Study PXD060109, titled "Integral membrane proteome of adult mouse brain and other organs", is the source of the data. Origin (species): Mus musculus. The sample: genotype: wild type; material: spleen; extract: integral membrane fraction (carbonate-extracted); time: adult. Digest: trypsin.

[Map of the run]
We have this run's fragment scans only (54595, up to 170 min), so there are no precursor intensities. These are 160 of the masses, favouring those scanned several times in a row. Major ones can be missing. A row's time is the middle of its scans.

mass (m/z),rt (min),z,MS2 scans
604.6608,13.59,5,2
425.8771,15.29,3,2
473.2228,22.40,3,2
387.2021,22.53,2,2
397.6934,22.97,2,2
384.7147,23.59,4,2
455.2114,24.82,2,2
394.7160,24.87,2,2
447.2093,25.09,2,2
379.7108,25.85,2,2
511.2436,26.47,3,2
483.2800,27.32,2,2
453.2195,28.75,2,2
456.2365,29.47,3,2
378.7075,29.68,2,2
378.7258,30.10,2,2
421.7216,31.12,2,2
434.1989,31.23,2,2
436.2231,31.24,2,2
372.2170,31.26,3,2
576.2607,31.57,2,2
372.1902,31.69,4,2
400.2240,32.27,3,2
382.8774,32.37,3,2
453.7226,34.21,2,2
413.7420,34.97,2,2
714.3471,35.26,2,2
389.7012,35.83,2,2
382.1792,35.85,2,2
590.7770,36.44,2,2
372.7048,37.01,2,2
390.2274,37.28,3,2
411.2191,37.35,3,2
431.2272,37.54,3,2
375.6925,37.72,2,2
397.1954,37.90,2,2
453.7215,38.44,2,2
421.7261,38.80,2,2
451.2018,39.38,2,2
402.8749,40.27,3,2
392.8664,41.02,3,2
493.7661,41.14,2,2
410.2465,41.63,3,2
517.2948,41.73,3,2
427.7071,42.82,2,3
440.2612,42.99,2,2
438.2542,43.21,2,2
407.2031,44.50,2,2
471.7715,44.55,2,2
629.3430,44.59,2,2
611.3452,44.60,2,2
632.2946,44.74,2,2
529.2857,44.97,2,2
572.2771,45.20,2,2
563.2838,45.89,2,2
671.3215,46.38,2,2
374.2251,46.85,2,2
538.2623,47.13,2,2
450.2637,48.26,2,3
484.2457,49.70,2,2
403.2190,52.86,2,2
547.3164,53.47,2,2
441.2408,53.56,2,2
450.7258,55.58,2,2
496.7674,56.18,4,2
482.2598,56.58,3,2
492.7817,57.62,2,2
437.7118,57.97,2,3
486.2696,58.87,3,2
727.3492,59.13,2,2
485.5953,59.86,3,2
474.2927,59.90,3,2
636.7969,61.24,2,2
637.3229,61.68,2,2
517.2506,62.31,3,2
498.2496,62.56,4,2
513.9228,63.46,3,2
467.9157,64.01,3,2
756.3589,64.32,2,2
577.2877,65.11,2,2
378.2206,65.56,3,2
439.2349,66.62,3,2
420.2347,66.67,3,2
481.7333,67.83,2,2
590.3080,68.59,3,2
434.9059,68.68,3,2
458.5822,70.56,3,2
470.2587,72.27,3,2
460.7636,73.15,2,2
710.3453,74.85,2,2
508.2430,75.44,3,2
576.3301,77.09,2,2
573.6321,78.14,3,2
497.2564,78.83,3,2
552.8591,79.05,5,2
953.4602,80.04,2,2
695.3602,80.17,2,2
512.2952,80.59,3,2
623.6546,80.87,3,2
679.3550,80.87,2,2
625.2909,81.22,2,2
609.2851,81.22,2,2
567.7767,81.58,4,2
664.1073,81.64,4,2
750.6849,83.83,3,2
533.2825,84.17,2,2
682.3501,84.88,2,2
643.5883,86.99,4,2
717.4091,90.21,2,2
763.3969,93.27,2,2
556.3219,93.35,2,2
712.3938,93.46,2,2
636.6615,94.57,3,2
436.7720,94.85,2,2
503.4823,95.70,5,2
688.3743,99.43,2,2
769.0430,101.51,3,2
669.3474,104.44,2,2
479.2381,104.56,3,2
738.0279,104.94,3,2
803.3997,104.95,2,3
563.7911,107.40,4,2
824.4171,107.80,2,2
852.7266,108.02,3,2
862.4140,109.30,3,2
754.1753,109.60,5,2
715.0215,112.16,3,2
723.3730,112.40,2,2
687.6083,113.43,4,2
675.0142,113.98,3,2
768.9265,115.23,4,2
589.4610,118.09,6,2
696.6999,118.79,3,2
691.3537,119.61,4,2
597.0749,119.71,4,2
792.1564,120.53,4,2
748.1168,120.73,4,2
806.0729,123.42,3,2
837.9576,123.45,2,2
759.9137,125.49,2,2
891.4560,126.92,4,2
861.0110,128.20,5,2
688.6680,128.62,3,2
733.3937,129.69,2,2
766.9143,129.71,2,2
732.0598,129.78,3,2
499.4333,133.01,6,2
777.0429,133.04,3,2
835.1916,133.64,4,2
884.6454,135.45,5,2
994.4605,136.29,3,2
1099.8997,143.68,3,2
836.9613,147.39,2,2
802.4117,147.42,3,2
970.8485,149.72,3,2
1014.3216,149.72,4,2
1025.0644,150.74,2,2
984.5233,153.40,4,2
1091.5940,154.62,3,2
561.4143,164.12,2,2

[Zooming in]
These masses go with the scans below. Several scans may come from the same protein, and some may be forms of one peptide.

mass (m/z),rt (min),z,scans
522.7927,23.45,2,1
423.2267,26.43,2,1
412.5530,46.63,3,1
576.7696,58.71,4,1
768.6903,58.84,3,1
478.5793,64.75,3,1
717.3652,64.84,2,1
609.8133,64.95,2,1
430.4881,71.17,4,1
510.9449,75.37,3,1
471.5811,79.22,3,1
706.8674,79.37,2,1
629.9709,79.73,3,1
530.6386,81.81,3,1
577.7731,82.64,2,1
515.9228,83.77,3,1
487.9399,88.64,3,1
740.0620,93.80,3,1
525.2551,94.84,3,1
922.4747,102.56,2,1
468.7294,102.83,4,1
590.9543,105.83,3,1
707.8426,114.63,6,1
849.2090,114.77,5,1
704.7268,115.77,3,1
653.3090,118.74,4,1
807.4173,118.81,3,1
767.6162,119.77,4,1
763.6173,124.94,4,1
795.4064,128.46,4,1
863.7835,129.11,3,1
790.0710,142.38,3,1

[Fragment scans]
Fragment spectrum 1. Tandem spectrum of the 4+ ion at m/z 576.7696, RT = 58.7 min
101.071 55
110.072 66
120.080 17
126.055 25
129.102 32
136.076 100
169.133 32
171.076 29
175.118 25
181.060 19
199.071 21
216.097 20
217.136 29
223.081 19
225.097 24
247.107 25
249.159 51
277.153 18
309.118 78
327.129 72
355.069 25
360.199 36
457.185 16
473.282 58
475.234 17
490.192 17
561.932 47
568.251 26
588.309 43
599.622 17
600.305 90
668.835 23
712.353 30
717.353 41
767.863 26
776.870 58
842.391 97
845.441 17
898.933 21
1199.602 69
Proposed sequence: ESQYLMESHPEQKEDIGQR
Certainty: almost certain, 99%
Peak assignments: 136.076 imm Y, 842.391 y_14^2+, 600.305 y_10^2+, 327.129 b_3-18, 1199.602 y_10, 110.072 imm H, 776.870 y_13^2+, 473.282 y_4, 101.071 imm Q, 249.159 internal YL-28, 561.932 y_14^3+, 588.309 y_5, 717.353 y_6, 360.199 y_3, 712.353 y_12^2+, 767.863 y_13-18^2+, 175.118 y_1, 225.097 internal SH, 668.835 y_11^2+, 199.071 b_2-18, 898.933 y_15^2+, 216.097 internal SQ, 277.153 internal YL, 845.441 y_7, 490.192 b_4-18, 475.234 y_12^3+, 599.622 y_15^3+

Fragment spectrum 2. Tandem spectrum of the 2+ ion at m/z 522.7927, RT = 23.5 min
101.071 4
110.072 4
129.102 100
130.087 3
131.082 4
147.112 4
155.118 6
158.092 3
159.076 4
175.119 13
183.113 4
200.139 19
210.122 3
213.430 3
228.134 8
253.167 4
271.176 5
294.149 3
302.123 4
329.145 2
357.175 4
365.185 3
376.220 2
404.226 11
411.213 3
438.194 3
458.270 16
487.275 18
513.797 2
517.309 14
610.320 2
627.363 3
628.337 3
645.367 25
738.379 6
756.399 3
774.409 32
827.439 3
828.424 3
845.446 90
Proposed sequence: AKAEQLSAAR
Certainty: almost certain, 99%
Peak assignments: 845.446 y_8, 774.409 y_7, 645.367 y_6, 200.139 b_2, 487.275 y_9^2+, 517.309 y_5, 175.119 y_1, 404.226 y_4, 271.176 b_3, 159.076 internal SA, 131.082 internal SA-28, 183.113 b_2-17, 101.071 imm Q, 253.167 b_3-18, 756.399 y_7-18, 827.439 y_8-18, 628.337 y_6-17, 627.363 y_6-18, 158.092 y_1-17, 828.424 y_8-17, 329.145 internal AEQ

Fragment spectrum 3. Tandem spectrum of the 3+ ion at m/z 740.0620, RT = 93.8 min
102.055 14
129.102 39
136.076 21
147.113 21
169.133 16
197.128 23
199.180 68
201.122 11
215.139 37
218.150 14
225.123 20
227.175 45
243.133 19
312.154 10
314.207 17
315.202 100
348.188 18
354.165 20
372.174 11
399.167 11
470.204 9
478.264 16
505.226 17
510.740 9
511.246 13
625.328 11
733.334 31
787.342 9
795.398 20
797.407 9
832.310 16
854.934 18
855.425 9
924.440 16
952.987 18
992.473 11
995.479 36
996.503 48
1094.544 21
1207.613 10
Proposed sequence: ILSPVDSGNKLVAEGNLYSNK
Certainty: almost certain, 99%
Peak assignments: 199.180 a_2, 996.503 y_19^2+, 227.175 b_2, 129.102 y_1-18, 995.479 y_9, 197.128 internal PV, 147.113 y_1, 136.076 imm Y, 1094.544 y_10, 795.398 y_7, 952.987 y_18^2+, 854.934 y_16^2+, 348.188 y_3, 314.207 b_3, 924.440 y_8, 169.133 internal PV-28, 102.055 imm E, 511.246 y_4, 201.122 internal LS, 312.154 internal PVD, 797.407 y_15^2+

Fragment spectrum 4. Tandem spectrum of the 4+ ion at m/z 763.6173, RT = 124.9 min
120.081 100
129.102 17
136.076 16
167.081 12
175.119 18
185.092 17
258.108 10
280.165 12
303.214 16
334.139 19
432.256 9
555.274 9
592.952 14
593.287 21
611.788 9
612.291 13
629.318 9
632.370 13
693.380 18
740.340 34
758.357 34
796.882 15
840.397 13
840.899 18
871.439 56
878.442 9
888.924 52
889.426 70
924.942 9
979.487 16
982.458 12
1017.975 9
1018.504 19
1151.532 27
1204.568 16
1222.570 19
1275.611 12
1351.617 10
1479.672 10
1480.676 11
Proposed sequence: KEELEELFADAPSLGAEAGDTDMSIEKR
Certainty: almost certain, 99%
Peak assignments: 120.081 imm F, 889.426 y_17^2+ M+1, 871.439 b_7, 888.924 y_17^2+, 740.340 y_14^2+, 758.357 b_6, 1151.532 y_10, 593.287 y_17^3+ M+1, 1018.504 b_8, 1222.570 y_11, 334.139 internal FAD, 175.119 y_1, 840.899 y_16^2+ M+1, 185.092 b_3-18^2+, 303.214 y_2, 1204.568 b_10, 979.487 y_8, 796.882 y_15^2+, 592.952 y_17^3+, 840.397 y_16^2+, 612.291 b_5-17, 632.370 y_5, 1275.611 b_11, 1480.676 y_14 M+1, 1479.672 y_14, 258.108 internal ADA, 1351.617 y_12, 555.274 internal PSLGAE, 878.442 y_7, 611.788 y_11^2+, 432.256 y_3, 629.318 b_5

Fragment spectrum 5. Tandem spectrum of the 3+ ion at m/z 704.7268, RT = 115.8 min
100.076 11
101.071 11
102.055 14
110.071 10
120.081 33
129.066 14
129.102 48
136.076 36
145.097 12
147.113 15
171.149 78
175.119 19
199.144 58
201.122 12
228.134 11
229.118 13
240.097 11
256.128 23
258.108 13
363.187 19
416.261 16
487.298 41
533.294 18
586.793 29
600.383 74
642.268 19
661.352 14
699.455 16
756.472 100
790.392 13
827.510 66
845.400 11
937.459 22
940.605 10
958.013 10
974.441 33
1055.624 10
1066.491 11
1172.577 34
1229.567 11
Proposed sequence: VVESTKDLGQDLAGVIAIQR
Certainty: almost certain, 99%
Peak assignments: 756.472 y_7, 171.149 a_2, 600.383 y_5, 827.510 y_8, 199.144 b_2, 487.298 y_4, 1172.577 b_11, 586.793 b_11^2+, 175.119 y_1, 416.261 y_3, 699.455 y_6, 129.066 internal AG, 102.055 imm E, 229.118 internal VE, 201.122 internal VE-28, 228.134 internal AGV, 101.071 imm Q, 1055.624 y_10

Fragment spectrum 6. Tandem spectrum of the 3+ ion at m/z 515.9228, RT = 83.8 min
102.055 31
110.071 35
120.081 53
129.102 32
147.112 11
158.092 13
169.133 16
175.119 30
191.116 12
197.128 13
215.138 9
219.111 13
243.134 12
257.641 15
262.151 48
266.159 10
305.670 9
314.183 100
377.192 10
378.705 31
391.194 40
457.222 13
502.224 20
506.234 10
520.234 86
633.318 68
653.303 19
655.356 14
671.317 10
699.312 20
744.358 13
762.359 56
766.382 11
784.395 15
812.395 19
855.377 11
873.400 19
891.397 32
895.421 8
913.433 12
Proposed sequence: HKEFLEELEESR
Certainty: almost certain, 99%
Peak assignments: 520.234 y_4, 633.318 y_5, 762.359 y_6, 120.081 imm F, 262.151 y_2, 391.194 y_3, 110.071 imm H, 891.397 y_7, 102.055 imm E, 175.119 y_1, 502.224 y_4-18, 873.400 y_7-18, 784.395 b_6, 655.356 b_5, 744.358 y_6-18, 158.092 y_1-17, 457.222 b_7^2+, 913.433 b_7, 243.134 internal LE, 766.382 b_6-18, 266.159 b_2, 377.192 b_3-18, 215.138 internal LE-28, 895.421 b_7-18

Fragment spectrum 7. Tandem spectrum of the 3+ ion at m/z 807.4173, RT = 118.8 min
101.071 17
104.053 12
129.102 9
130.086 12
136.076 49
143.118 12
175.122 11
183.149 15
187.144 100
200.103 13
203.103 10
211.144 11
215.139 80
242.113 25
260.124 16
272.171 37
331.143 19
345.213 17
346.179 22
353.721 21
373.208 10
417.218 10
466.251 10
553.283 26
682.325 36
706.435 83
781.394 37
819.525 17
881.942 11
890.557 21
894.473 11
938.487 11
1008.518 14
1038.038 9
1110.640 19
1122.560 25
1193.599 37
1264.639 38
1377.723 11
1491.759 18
Proposed sequence: TLMAQIDGVNLAANNLVESGHPR
Certainty: almost certain, 99%
Peak assignments: 187.144 a_2, 215.139 b_2, 1264.639 y_12, 272.171 y_2, 1193.599 y_11, 781.394 y_7, 682.325 y_6, 553.283 y_5, 1122.560 y_10, 346.179 b_3, 331.143 internal MAQ, 1491.759 y_14, 101.071 imm Q, 1008.518 y_9, 200.103 internal AQ, 104.053 imm M, 938.487 y_18^2+, 881.942 y_17^2+, 1377.723 y_13, 894.473 y_8, 466.251 y_4, 417.218 b_4, 1038.038 y_20^2+

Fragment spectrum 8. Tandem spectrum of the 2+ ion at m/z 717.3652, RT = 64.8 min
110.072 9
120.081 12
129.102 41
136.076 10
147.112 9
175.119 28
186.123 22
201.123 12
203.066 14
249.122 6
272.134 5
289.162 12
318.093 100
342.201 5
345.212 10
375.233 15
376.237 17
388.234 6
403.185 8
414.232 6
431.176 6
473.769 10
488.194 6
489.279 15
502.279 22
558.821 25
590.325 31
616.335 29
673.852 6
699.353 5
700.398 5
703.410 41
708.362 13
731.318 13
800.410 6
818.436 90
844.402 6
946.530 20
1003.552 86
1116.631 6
Proposed sequence: SDDLGKDLTTVNR
Certainty: almost certain, 99%
Peak assignments: 318.093 b_3, 818.436 y_7, 1003.552 y_9, 703.410 y_6, 590.325 y_5, 616.335 y_11^2+, 175.119 y_1, 558.821 y_10^2+, 502.279 y_9^2+, 186.123 internal GK, 946.530 y_8, 489.279 y_4, 203.066 b_2, 708.362 p-18^2+, 731.318 b_7, 201.123 internal TV, 289.162 y_2, 473.769 y_8^2+, 403.185 a_4, 673.852 y_12^2+, 414.232 internal DLGK, 488.194 b_5, 1116.631 y_10, 388.234 y_3, 431.176 b_4, 844.402 b_8, 272.134 y_2-17

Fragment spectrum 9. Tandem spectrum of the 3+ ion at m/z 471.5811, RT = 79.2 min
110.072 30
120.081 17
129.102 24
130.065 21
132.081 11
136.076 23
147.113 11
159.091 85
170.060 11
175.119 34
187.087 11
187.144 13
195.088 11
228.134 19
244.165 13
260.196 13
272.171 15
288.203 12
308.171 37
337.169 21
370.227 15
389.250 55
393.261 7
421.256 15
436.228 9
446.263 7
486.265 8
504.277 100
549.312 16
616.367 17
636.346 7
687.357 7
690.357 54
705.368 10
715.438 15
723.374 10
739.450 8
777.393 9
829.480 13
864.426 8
Proposed sequence: LGHLQSSWDTLR
Certainty: almost certain, 99%
Peak assignments: 504.277 y_4, 159.091 imm W, 389.250 y_3, 690.357 y_5, 308.171 b_3, 175.119 y_1, 110.072 imm H, 337.169 y_5-17^2+, 549.312 b_5, 421.256 b_4, 288.203 y_2, 195.088 internal GH, 723.374 b_7, 705.368 b_7-18, 777.393 y_6, 436.228 internal GHLQ, 486.265 y_4-18, 864.426 y_7, 636.346 b_6, 393.261 a_4

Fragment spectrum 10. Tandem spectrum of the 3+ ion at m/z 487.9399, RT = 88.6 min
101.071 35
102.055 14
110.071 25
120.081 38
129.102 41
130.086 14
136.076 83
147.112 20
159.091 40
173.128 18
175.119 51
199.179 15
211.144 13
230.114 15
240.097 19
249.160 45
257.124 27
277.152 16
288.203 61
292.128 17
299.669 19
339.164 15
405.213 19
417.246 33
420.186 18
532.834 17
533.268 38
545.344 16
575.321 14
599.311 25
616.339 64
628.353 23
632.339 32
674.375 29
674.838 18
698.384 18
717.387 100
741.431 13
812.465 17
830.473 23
Proposed sequence: LYQQVLTQAELR
Certainty: almost certain, 99%
Peak assignments: 717.387 y_6, 136.076 imm Y, 616.339 y_5, 288.203 y_2, 175.119 y_1, 249.160 a_2, 533.268 b_4, 101.071 imm Q, 417.246 y_3, 632.339 b_5, 257.124 internal QQ, 599.311 y_5-17, 830.473 y_7, 405.213 b_3, 299.669 y_5-18^2+, 420.186 internal YQQ, 292.128 internal YQ, 812.465 y_7-18, 277.152 b_2, 230.114 internal TQ, 102.055 imm E

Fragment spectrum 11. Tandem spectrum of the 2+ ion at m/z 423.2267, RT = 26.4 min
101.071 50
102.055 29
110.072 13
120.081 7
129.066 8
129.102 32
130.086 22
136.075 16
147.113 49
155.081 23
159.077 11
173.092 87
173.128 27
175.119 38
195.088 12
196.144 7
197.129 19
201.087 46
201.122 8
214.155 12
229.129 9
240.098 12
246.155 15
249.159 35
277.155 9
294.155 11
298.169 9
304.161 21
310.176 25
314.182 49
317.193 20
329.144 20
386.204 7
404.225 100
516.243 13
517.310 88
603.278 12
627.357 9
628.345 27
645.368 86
Relative to scan 2, this peptide measures about 199.13 Da lighter. Recurring here: that scan's y_1, y_4, y_5 and y_6.
Proposed sequence: AEQLSAAR
Certainty: almost certain, 99%
Peak assignments: 404.225 y_4, 517.310 y_5, 173.092 a_2, 645.368 y_6, 101.071 imm Q, 314.182 y_6-18^2+, 201.087 b_2, 175.119 y_1, 102.055 imm E, 628.345 y_6-17, 173.128 internal LS-28, 329.144 b_3, 317.193 y_3, 246.155 y_2, 159.077 internal SA, 627.357 y_6-18, 229.129 y_2-17, 201.122 internal LS

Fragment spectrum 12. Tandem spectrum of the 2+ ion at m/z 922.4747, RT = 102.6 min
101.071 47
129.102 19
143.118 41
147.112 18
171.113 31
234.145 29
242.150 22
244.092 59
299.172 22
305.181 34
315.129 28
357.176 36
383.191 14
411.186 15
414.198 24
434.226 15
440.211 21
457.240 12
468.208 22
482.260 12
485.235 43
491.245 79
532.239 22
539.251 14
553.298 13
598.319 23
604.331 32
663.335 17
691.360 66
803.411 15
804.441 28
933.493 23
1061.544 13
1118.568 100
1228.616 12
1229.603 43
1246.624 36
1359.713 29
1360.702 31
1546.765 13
Proposed sequence: GLQDALQGQELSLGEASK
Certainty: almost certain, 99%
Peak assignments: 1118.568 y_11, 491.245 y_5, 691.360 y_7, 244.092 internal QD, 101.071 imm Q, 485.235 b_5, 1229.603 y_12-17, 143.118 a_2, 357.176 internal LQD, 1246.624 y_12, 305.181 y_3, 604.331 y_6, 171.113 b_2, 1359.713 y_13, 234.145 y_2, 315.129 internal QDA, 804.441 y_8, 414.198 b_4, 933.493 y_9, 598.319 b_6, 299.172 b_3, 468.208 b_5-17, 242.150 internal LQ, 129.102 y_1-18, 147.112 y_1, 434.226 y_4, 1061.544 y_10, 457.240 a_5, 1228.616 y_12-18

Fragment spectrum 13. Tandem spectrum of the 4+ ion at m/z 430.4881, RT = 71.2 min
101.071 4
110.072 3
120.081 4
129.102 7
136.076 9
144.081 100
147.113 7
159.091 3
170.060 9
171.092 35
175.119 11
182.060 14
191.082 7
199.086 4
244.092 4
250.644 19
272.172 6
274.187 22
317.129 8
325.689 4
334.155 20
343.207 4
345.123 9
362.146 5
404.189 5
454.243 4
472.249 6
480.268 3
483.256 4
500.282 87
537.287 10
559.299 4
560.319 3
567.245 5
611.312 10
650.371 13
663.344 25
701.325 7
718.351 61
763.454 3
Proposed sequence: KNQTLQNEILGHAPR
Certainty: highly likely, 90%
Peak assignments: 650.371 y_6, 175.119 y_1, 537.287 y_5, 272.172 y_2, 472.249 b_4, 343.207 y_3, 454.243 b_4-18, 101.071 imm Q, 325.689 y_6^2+, 483.256 b_13^3+, 763.454 y_7, 110.072 imm H, 480.268 y_4

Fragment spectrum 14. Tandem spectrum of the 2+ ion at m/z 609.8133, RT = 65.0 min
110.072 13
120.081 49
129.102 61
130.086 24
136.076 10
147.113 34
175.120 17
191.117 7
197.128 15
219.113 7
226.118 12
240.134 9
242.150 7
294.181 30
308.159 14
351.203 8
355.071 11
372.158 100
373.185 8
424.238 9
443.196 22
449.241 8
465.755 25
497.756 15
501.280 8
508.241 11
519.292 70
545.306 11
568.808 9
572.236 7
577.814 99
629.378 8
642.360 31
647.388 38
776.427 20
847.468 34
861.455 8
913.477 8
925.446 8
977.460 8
Proposed sequence: (pyro)-QLM(ox)AEKPQFK
Certainty: almost certain, 99%
Peak assignments: 372.158 b_3, 577.814 p-64^2+, 519.292 y_4, 129.102 y_1-18, 120.081 imm F, 647.388 y_5, 147.113 y_1, 847.468 y_7, 294.181 y_2, 465.755 y_8-64^2+, 130.086 y_1-17, 443.196 b_4, 776.427 y_6, 497.756 y_8^2+, 197.128 a_2, 308.159 b_3-64, 226.118 internal PQ, 508.241 b_5-64, 424.238 y_7^2+, 373.185 internal PQF, 501.280 y_4-18, 925.446 b_8, 572.236 b_5

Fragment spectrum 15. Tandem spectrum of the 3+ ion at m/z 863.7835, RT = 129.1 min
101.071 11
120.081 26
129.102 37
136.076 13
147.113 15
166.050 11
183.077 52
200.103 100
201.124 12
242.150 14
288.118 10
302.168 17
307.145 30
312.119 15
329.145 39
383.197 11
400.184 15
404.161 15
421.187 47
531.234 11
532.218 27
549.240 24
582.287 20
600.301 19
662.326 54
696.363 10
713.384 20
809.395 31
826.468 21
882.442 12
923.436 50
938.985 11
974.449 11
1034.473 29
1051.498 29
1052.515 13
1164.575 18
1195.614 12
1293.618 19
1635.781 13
Proposed sequence: AQEATVLLKDNLELQNFLQNC(cam)K
Certainty: almost certain, 99%
Peak assignments: 200.103 b_2, 662.326 y_5, 183.077 b_2-17, 923.436 y_7, 421.187 y_3, 329.145 b_3, 129.102 y_1-18, 809.395 y_6, 307.145 y_2, 1034.473 y_8-17, 1051.498 y_8, 532.218 y_4-17, 120.081 imm F, 549.240 y_4, 826.468 b_8, 582.287 b_6-18, 713.384 b_7, 600.301 b_6, 1293.618 y_10, 1164.575 y_9, 404.161 y_3-17, 400.184 b_4, 147.113 y_1, 312.119 b_3-17, 242.150 internal LQ, 1635.781 y_13, 882.442 y_14^2+, 1195.614 y_20^2+, 201.124 internal TV, 531.234 y_4-18, 938.985 y_15^2+, 101.071 imm Q, 696.363 b_7-17

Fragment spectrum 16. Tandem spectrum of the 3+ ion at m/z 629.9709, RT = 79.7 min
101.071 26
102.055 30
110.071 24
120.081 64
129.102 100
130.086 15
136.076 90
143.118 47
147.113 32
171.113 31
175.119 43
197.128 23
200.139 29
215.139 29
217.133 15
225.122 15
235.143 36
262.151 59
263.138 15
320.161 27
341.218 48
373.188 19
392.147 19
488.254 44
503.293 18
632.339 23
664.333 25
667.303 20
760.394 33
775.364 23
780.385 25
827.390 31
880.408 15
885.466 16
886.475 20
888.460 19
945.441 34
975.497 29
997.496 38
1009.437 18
Proposed sequence: KFEDFLVSM(ox)ENNRDK
Certainty: highly likely, 90%
Peak assignments: 129.102 y_1-18, 120.081 imm F, 945.441 y_8-64, 147.113 y_1, 102.055 imm E, 780.385 b_6, 775.364 y_6, 667.303 b_5, 1009.437 y_8, 130.086 y_1-17, 880.408 y_14^2+

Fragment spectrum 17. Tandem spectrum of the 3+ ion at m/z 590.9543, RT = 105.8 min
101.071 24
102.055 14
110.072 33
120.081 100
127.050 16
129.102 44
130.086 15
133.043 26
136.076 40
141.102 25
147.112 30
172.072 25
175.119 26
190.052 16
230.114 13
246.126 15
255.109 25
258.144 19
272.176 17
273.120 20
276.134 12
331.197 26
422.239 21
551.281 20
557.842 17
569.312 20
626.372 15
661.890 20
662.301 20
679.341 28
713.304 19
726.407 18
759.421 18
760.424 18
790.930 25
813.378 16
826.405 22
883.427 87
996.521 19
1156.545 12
Proposed sequence: GNTLTQC(cam)LGFQEFQK
Certainty: almost certain, 99%
Peak assignments: 120.081 imm F, 883.427 y_7, 129.102 y_1-18, 147.112 y_1, 679.341 y_5, 133.043 imm C(cam), 172.072 b_2, 255.109 b_3-18, 101.071 imm Q, 826.405 y_6, 422.239 y_3, 273.120 b_3, 551.281 y_4, 258.144 y_2-17, 996.521 y_8, 130.086 y_1-17, 102.055 imm E, 230.114 internal TQ, 1156.545 y_9, 276.134 internal FQ

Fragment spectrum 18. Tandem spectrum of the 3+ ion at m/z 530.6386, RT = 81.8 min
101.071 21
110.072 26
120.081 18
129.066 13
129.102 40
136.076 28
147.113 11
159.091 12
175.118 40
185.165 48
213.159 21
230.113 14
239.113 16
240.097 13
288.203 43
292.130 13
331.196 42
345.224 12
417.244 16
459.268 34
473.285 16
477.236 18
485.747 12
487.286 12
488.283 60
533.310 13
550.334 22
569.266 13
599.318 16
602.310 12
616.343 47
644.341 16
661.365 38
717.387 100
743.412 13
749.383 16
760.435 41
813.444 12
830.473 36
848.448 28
Compared with scan 10, the neutral mass is about 128.10 Da heavier. Recurring here: that scan's y_1, y_2, y_3, y_5, y_6 and y_7. Shifted by that mass: scan 10's b_3 to 533.310 (b_4 here), b_4 to 661.365 (b_5 here), b_5 to 760.435 (b_6 here).
Proposed sequence: KLYQQVLTQAELR
Certainty: almost certain, 99%
Peak assignments: 717.387 y_6, 488.283 y_4, 185.165 internal VL-28, 616.343 y_5, 288.203 y_2, 760.435 b_6, 175.118 y_1, 661.365 b_5, 830.473 y_7, 136.076 imm Y, 213.159 internal VL, 101.071 imm Q, 599.318 y_5-17, 644.341 b_5-17, 417.244 y_3, 230.113 internal TQ, 743.412 b_6-17, 292.130 internal YQ, 533.310 b_4, 813.444 y_7-17

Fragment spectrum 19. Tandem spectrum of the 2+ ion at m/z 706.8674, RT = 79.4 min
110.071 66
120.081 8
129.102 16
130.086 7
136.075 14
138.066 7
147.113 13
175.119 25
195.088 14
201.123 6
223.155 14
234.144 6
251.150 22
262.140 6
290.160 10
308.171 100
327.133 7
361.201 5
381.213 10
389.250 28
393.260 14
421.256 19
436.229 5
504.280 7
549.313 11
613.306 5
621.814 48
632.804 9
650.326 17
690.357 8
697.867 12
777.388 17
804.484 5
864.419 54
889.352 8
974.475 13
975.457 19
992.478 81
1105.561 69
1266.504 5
Same neutral mass as scan 9, in a different charge state and at about the same time. Recurring here: that scan's b_4, b_5, y_1, y_3, y_4, y_5, y_6 and y_7.
Proposed sequence: LGHLQSSWDTLR
Certainty: almost certain, 99%
Peak assignments: 308.171 b_3, 992.478 y_8, 1105.561 y_9, 110.071 imm H, 864.419 y_7, 621.814 y_10^2+, 389.250 y_3, 175.119 y_1, 251.150 internal HL, 421.256 b_4, 975.457 y_8-17, 650.326 y_11^2+, 777.388 y_6, 393.260 a_4, 223.155 internal HL-28, 195.088 internal GH, 974.475 y_8-18, 697.867 p-18^2+, 549.313 b_5, 290.160 b_3-18, 690.357 y_5, 504.280 y_4, 436.229 internal GHLQ, 613.306 y_10-17^2+

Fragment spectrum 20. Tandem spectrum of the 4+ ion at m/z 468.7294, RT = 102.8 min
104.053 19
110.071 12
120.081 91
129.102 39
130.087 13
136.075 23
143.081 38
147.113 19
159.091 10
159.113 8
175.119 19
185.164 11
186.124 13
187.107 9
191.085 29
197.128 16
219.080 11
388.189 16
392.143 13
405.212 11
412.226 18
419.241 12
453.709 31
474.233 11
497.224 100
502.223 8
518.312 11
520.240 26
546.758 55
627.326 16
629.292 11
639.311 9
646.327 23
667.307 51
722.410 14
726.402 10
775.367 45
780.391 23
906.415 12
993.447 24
Against scan 16, this peptide measures about 16.00 Da lighter. Recurring here: scan 16's b_5, b_6, y_1 and y_6. Moved by the same mass: that scan's y_8 to 993.447.
Proposed sequence: KFEDFLVSMENNRDK
Certainty: almost certain, 99%
Peak assignments: 497.224 y_8^2+, 120.081 imm F, 546.758 y_9^2+, 667.307 b_5, 775.367 y_6, 129.102 y_1-18, 453.709 y_7^2+, 191.085 internal SM-28, 520.240 b_4, 993.447 y_8, 780.391 b_6, 646.327 y_5, 147.113 y_1, 104.053 imm M, 388.189 y_6^2+, 392.143 internal FED, 130.087 y_1-17, 906.415 y_7, 219.080 internal SM, 405.212 b_3, 187.107 internal VS, 639.311 a_5, 159.113 internal VS-28

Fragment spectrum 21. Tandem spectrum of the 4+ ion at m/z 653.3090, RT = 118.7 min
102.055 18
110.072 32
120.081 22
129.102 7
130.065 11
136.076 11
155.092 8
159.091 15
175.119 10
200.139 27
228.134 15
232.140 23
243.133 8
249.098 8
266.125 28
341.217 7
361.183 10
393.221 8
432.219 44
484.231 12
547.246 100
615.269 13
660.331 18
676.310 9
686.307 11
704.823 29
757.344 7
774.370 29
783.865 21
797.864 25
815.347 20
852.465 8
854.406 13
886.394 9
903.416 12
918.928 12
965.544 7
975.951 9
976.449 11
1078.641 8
Proposed sequence: HQAFMAELASHQGWLENIDAEGR
Certainty: almost certain, 99%
Peak assignments: 547.246 y_5, 432.219 y_4, 110.072 imm H, 774.370 y_7, 704.823 b_13^2+, 266.125 b_2, 200.139 internal NI-28, 797.864 b_14^2+, 232.140 y_2, 120.081 imm F, 815.347 b_7, 102.055 imm E, 660.331 y_6, 159.091 imm W, 228.134 internal NI, 615.269 b_5, 854.406 b_15^2+, 918.928 b_16^2+, 484.231 b_4, 903.416 y_8, 976.449 b_17^2+ M+1, 686.307 b_6, 175.119 y_1, 361.183 y_3, 676.310 b_12^2+, 886.394 y_8-17, 975.951 b_17^2+, 249.098 b_2-17, 243.133 internal EL, 757.344 y_7-17

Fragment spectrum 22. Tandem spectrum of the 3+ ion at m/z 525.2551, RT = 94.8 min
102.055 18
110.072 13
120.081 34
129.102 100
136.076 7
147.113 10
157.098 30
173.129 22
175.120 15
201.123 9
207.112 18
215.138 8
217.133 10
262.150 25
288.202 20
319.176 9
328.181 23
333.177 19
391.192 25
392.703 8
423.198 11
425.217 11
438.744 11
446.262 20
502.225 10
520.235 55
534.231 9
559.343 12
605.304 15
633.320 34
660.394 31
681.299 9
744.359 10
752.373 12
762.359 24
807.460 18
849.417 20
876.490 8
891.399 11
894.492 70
Against scan 6, the neutral mass is about 28.00 Da heavier. The peaks in common include scan 6's y_1, y_2, y_3, y_4, y_5, y_6 and y_7.
Proposed sequence: (fo)-HKEFLEELEESR
Certainty: more likely than not, 80%
Alternatives: HK(fo)EFLEELEESR [less likely, 5%]
The site of the modification is ambiguous.
Peak assignments, assuming the first: 520.235 y_4, 120.081 imm F, 633.320 y_5, 391.192 y_3, 262.150 y_2, 762.359 y_6, 333.177 b_5-18^2+, 102.055 imm E, 175.120 y_1, 110.072 imm H, 891.399 y_7, 423.198 b_3, 744.359 y_6-18, 502.225 y_4-18

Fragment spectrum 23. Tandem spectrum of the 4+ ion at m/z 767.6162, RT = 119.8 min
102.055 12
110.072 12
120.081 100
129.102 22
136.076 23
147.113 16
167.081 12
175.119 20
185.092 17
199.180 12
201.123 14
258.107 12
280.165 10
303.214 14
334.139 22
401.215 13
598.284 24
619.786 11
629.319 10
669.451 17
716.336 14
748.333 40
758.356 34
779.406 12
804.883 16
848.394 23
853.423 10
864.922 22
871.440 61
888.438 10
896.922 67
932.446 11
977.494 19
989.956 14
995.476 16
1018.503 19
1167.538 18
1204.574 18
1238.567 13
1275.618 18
Against scan 4, this peptide measures about 16.00 Da heavier. The peaks in common include scan 4's b_5, b_6, b_7, b_8, b_10, b_11, y_1 and y_2. Moved by the same mass, divided by the ion's charge: that scan's y_8 to 995.476, y_10 to 1167.538, y_11 to 1238.567, y_11^2+ to 619.786, y_14^2+ to 748.333.
Proposed sequence: KEELEELFADAPSLGAEAGDTDM(ox)SIEKR
Certainty: almost certain, 99%
Peak assignments: 120.081 imm F, 896.922 y_17^2+, 871.440 b_7, 748.333 y_14^2+, 758.356 b_6, 598.284 y_17^3+, 848.394 y_16^2+, 864.922 y_17-64^2+, 334.139 internal FAD, 175.119 y_1, 1018.503 b_8, 1167.538 y_10, 1204.574 b_10, 1275.618 b_11, 185.092 b_3-18^2+, 804.883 y_15^2+, 995.476 y_8, 303.214 y_2, 201.123 internal SL, 716.336 y_14-64^2+, 989.956 y_19^2+, 1238.567 y_11, 779.406 y_6, 102.055 imm E, 258.107 internal ADA, 932.446 y_18^2+, 619.786 y_11^2+, 629.319 b_5, 853.423 b_7-18

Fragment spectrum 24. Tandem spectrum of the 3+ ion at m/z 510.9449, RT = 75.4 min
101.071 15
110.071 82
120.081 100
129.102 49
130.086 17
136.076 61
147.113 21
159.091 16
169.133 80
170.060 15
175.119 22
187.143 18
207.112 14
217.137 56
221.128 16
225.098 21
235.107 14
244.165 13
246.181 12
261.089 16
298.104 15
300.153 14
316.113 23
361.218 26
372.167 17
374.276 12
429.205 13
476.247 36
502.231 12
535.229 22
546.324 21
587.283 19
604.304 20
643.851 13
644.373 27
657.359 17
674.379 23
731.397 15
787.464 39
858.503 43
Proposed sequence: LMEADIAIQGDKVK
Certainty: almost certain, 99%
Peak assignments: 217.137 a_2, 129.102 y_1-18, 858.503 y_8, 787.464 y_7, 316.113 internal EAD, 674.379 y_6, 546.324 y_5, 147.113 y_1, 657.359 y_6-17, 130.086 y_1-17, 101.071 imm Q, 298.104 internal EAD-18, 300.153 internal ADI, 643.851 y_12^2+, 374.276 y_3, 246.181 y_2
Probable co-eluting peptide: HSFYM(ox)LDKHDFQDSVR (4+), giving 175.119 y_1, 225.098 b_2, 361.218 y_3, 372.167 b_3, 476.247 y_4, 535.229 b_4, 604.304 y_5

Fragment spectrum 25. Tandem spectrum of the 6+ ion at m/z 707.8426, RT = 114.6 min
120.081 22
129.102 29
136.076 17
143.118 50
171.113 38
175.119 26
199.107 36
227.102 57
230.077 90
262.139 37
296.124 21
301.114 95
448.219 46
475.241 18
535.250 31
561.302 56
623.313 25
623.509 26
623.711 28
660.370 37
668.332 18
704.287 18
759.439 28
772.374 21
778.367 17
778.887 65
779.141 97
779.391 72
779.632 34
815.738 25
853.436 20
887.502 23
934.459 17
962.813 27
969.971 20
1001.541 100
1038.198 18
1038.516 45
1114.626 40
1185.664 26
Proposed sequence: AVASEDMPESLPEAEQLLQQHAAIKEEIDAHRDDYHR
Certainty: highly likely, 90%
Peak assignments: 143.118 a_2, 1038.516 y_17^2+, 171.113 b_2, 535.250 y_8^2+, 962.813 y_24^3+, 175.119 y_1, 623.313 y_15^3+, 815.738 y_20^3+, 969.971 y_16^2+, 853.436 y_21^3+, 475.241 y_3, 704.287 b_7, 136.076 imm Y, 934.459 y_15^2+

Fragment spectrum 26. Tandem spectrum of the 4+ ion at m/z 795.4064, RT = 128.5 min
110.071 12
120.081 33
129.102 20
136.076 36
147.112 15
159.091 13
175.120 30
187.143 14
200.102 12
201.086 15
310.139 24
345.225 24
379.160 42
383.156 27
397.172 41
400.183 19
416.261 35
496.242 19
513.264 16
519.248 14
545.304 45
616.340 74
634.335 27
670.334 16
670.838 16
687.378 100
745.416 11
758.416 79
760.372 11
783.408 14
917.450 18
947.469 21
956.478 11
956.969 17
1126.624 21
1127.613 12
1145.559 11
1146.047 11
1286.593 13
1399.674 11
Proposed sequence: QAEAILSNQEYTLAHLEPPDSLAAAEAGIR
Certainty: highly likely, 90%
Peak assignments: 687.378 y_7, 758.416 y_8, 616.340 y_6, 545.304 y_5, 397.172 internal PPDS, 136.076 imm Y, 416.261 y_4, 175.120 y_1, 634.335 y_13^2+, 383.156 b_4-17, 345.225 y_3, 310.139 internal PPD, 947.469 b_17-18^2+, 400.183 b_4, 496.242 b_5-17, 513.264 b_5, 201.086 internal AE, 200.102 b_2, 110.071 imm H, 956.478 b_17^2+, 1146.047 b_21-17^2+, 1145.559 b_21-18^2+

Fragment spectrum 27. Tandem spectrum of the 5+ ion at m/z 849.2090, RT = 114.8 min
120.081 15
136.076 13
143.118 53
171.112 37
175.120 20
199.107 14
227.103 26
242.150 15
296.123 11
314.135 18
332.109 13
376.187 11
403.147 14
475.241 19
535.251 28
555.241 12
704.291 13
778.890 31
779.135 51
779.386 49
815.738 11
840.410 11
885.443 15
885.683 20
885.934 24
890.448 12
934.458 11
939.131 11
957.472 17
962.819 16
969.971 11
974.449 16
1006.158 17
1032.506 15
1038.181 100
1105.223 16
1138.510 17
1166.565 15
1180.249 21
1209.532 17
Same neutral mass as scan 25, in a different charge state and at about the same time. The peaks in common include that scan's b_7, y_1, y_3, y_8^2+, y_15^2+, y_16^2+, y_20^3+ and y_24^3+.
Proposed sequence: AVASEDMPESLPEAEQLLQQHAAIKEEIDAHRDDYHR
Certainty: highly likely, 90%
Peak assignments: 1038.181 y_26^3+, 143.118 a_2, 171.112 b_2, 535.251 y_8^2+, 227.103 internal PE, 1180.249 y_30^3+, 175.120 y_1, 475.241 y_3, 314.135 internal PES, 1209.532 b_12-18, 962.819 y_24^3+, 242.150 b_3, 1166.565 y_19^2+, 403.147 internal ASED, 199.107 internal PE-28, 704.291 b_7, 332.109 internal SED, 136.076 imm Y, 555.241 b_6-18, 969.971 y_16^2+, 815.738 y_20^3+, 296.123 internal PES-18, 934.458 y_15^2+, 939.131 y_23^3+

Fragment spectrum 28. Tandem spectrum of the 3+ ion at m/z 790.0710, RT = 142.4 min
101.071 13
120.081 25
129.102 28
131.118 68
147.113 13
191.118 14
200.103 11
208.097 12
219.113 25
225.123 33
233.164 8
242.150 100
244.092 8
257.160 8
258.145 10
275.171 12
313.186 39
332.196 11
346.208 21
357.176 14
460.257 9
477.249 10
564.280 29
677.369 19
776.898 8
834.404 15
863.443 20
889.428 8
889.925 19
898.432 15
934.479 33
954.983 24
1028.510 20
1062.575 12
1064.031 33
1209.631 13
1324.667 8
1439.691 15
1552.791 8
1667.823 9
Proposed sequence: LQAFLQDLDDFKAWLSMAQK
Certainty: almost certain, 99%
Peak assignments: 242.150 b_2, 313.186 b_3, 1064.031 y_18^2+, 934.479 y_8, 225.123 b_2-17, 564.280 y_5, 129.102 y_1-18, 120.081 imm F, 219.113 internal AF, 954.983 y_16^2+, 346.208 y_3, 1028.510 y_17^2+, 863.443 y_7, 677.369 y_6, 889.925 y_15-17^2+, 898.432 y_15^2+, 834.404 y_14^2+, 1439.691 y_12, 357.176 internal LQD, 191.118 internal AF-28, 101.071 imm Q, 147.113 y_1, 1209.631 y_10, 275.171 y_2, 1062.575 y_9, 332.196 internal AFL, 200.103 internal QA, 258.145 y_2-17, 477.249 y_4, 1667.823 y_14, 460.257 b_4, 244.092 internal QD, 776.898 y_13^2+, 257.160 y_2-18, 1324.667 y_11, 1552.791 y_13, 889.428 y_15-18^2+

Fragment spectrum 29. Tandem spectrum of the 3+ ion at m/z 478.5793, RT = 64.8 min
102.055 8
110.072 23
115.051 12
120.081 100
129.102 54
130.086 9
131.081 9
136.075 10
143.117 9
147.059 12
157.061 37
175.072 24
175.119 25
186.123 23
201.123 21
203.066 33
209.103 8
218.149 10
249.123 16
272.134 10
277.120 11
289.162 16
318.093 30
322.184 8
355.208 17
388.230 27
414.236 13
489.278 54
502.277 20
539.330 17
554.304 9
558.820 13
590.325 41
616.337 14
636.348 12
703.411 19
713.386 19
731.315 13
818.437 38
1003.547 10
The same neutral mass as scan 8, at another charge and at about the same time. Recurring here: that scan's y_4, y_5, y_6, y_7, y_9, y_9^2+, y_10^2+ and y_11^2+.
Proposed sequence: SDDLGKDLTTVNR
Certainty: almost certain, 99%
Peak assignments: 489.278 y_4, 590.325 y_5, 818.437 y_7, 203.066 b_2, 318.093 b_3, 388.230 y_3, 175.119 y_1, 175.072 a_2, 186.123 internal GK, 201.123 internal TV, 502.277 y_9^2+, 703.411 y_6, 289.162 y_2, 616.337 y_11^2+, 558.820 y_10^2+, 414.236 internal DLGK, 731.315 b_7, 1003.547 y_9, 272.134 y_2-17

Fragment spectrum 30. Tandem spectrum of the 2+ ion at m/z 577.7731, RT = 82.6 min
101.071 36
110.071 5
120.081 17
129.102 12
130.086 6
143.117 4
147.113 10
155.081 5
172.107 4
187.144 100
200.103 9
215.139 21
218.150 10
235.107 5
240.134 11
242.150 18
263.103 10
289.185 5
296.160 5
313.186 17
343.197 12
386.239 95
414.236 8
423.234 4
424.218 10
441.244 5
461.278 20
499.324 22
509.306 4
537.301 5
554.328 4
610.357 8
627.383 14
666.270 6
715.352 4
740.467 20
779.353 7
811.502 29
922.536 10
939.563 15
Proposed sequence: FDILDQEM(ox)K
Certainty: highly likely, 90%
Peak assignments: 101.071 imm Q, 120.081 imm F, 129.102 y_1-18, 263.103 b_2, 147.113 y_1, 779.353 y_6, 666.270 y_5, 130.086 y_1-17, 235.107 a_2

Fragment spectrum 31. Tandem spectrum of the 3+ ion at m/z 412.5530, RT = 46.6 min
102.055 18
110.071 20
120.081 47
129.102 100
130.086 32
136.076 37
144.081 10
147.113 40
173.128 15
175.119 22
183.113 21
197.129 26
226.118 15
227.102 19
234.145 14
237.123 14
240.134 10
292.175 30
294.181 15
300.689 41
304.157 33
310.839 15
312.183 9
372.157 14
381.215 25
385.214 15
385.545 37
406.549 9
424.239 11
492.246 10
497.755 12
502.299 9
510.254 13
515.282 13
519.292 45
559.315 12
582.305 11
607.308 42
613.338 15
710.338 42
Compared with scan 14, this peptide measures about 17.03 Da heavier. Shared peaks include scan 14's y_1, y_2, y_4, y_7^2+ and y_8^2+.
Proposed sequence: QLM(ox)AEKPQFK
Certainty: almost certain, 99%
Peak assignments: 129.102 y_1-18, 120.081 imm F, 519.292 y_4, 147.113 y_1, 130.086 y_1-17, 102.055 imm E, 294.181 y_2, 372.157 b_3-17, 497.755 y_8^2+, 424.239 y_7^2+, 406.549 p-18^3+

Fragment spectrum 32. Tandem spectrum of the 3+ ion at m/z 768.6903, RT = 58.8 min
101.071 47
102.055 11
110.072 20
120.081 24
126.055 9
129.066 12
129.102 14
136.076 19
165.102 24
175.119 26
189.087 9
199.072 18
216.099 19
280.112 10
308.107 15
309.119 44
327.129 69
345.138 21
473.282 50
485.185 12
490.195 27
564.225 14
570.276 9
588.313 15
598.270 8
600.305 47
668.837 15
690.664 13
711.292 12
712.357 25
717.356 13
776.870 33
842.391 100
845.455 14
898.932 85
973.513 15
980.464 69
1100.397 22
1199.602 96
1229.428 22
Same neutral mass as scan 1, at another charge and at about the same time. Recurring here: scan 1's y_7, y_10, y_10^2+, y_11^2+, y_12^2+, y_13^2+, y_14^2+ and y_15^2+.
Proposed sequence: ESQYLMESHPEQKEDIGQR
Certainty: almost certain, 99%
Peak assignments: 842.391 y_14^2+, 1199.602 y_10, 898.932 y_15^2+, 327.129 b_3-18, 980.464 y_16^2+, 473.282 y_4, 101.071 imm Q, 600.305 y_10^2+, 776.870 y_13^2+, 490.195 b_4-18, 175.119 y_1, 712.357 y_12^2+, 345.138 b_3, 110.072 imm H, 216.099 internal SQ, 136.076 imm Y, 199.072 b_2-18, 668.837 y_11^2+, 588.313 y_5, 973.513 y_8, 845.455 y_7, 717.356 y_6, 485.185 internal MESH, 102.055 a_1, 189.087 a_2

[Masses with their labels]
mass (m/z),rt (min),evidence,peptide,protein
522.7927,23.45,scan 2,AKAEQLSAAR,Sptb
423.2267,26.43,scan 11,AEQLSAAR,Sptb
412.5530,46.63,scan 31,QLM(ox)AEKPQFK,Sptb
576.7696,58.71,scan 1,ESQYLMESHPEQKEDIGQR,Sptb
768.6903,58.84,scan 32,ESQYLMESHPEQKEDIGQR,Sptb
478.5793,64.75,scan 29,SDDLGKDLTTVNR,Sptb
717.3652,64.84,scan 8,SDDLGKDLTTVNR,Sptb
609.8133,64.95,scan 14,(pyro)-QLM(ox)AEKPQFK,Sptb
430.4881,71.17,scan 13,KNQTLQNEILGHAPR,Sptb
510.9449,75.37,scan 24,LMEADIAIQGDKVK,Sptb
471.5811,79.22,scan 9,LGHLQSSWDTLR,Sptb
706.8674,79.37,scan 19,LGHLQSSWDTLR,Sptb
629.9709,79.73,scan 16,KFEDFLVSM(ox)ENNRDK,Sptb
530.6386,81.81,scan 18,KLYQQVLTQAELR,Sptb
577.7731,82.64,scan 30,FDILDQEM(ox)K,Sptb
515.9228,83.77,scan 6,HKEFLEELEESR,Sptb
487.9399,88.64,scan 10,LYQQVLTQAELR,Sptb
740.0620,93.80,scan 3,ILSPVDSGNKLVAEGNLYSNK,Sptb
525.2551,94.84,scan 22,(fo)-HKEFLEELEESR (site uncertain),Sptb
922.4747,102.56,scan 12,GLQDALQGQELSLGEASK,Sptb
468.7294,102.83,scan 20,KFEDFLVSMENNRDK,Sptb
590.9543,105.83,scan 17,GNTLTQC(cam)LGFQEFQK,Sptb
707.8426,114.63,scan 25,AVASEDMPESLPEAEQLLQQHAAIKEEIDAHRDDYHR,Sptb
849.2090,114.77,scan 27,AVASEDMPESLPEAEQLLQQHAAIKEEIDAHRDDYHR,Sptb
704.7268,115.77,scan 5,VVESTKDLGQDLAGVIAIQR,Sptb
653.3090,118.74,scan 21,HQAFMAELASHQGWLENIDAEGR,Sptb
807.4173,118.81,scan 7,TLMAQIDGVNLAANNLVESGHPR,Sptb
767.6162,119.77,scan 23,KEELEELFADAPSLGAEAGDTDM(ox)SIEKR,Sptb
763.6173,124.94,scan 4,KEELEELFADAPSLGAEAGDTDMSIEKR,Sptb
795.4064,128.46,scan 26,QAEAILSNQEYTLAHLEPPDSLAAAEAGIR,Sptb
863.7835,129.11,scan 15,AQEATVLLKDNLELQNFLQNC(cam)K,Sptb
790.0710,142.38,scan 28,LQAFLQDLDDFKAWLSMAQK,Sptb

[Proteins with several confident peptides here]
- Scans 1, 2, 3, 4, 5, 6, 7, 8, 9, 10, 11, 12, 13, 14, 15, 16, 17, 18, 19, 20, 21, 22, 23, 24, 25, 26, 27, 28, 29, 30, 31 and 32: 24 peptides of Spectrin beta chain, erythrocytic (Sptb, P15508). These scans cover residues 564-577, 777-788, 820-832, 882-913, 968-987, 1009-1027, 1037-1111, 1153-1167, 1171-1236, 1255-1276, 1307-1339, 1362-1371, 1396-1408, 1424-1451, 1511-1525 and 1551-1562 of its 2128 residues.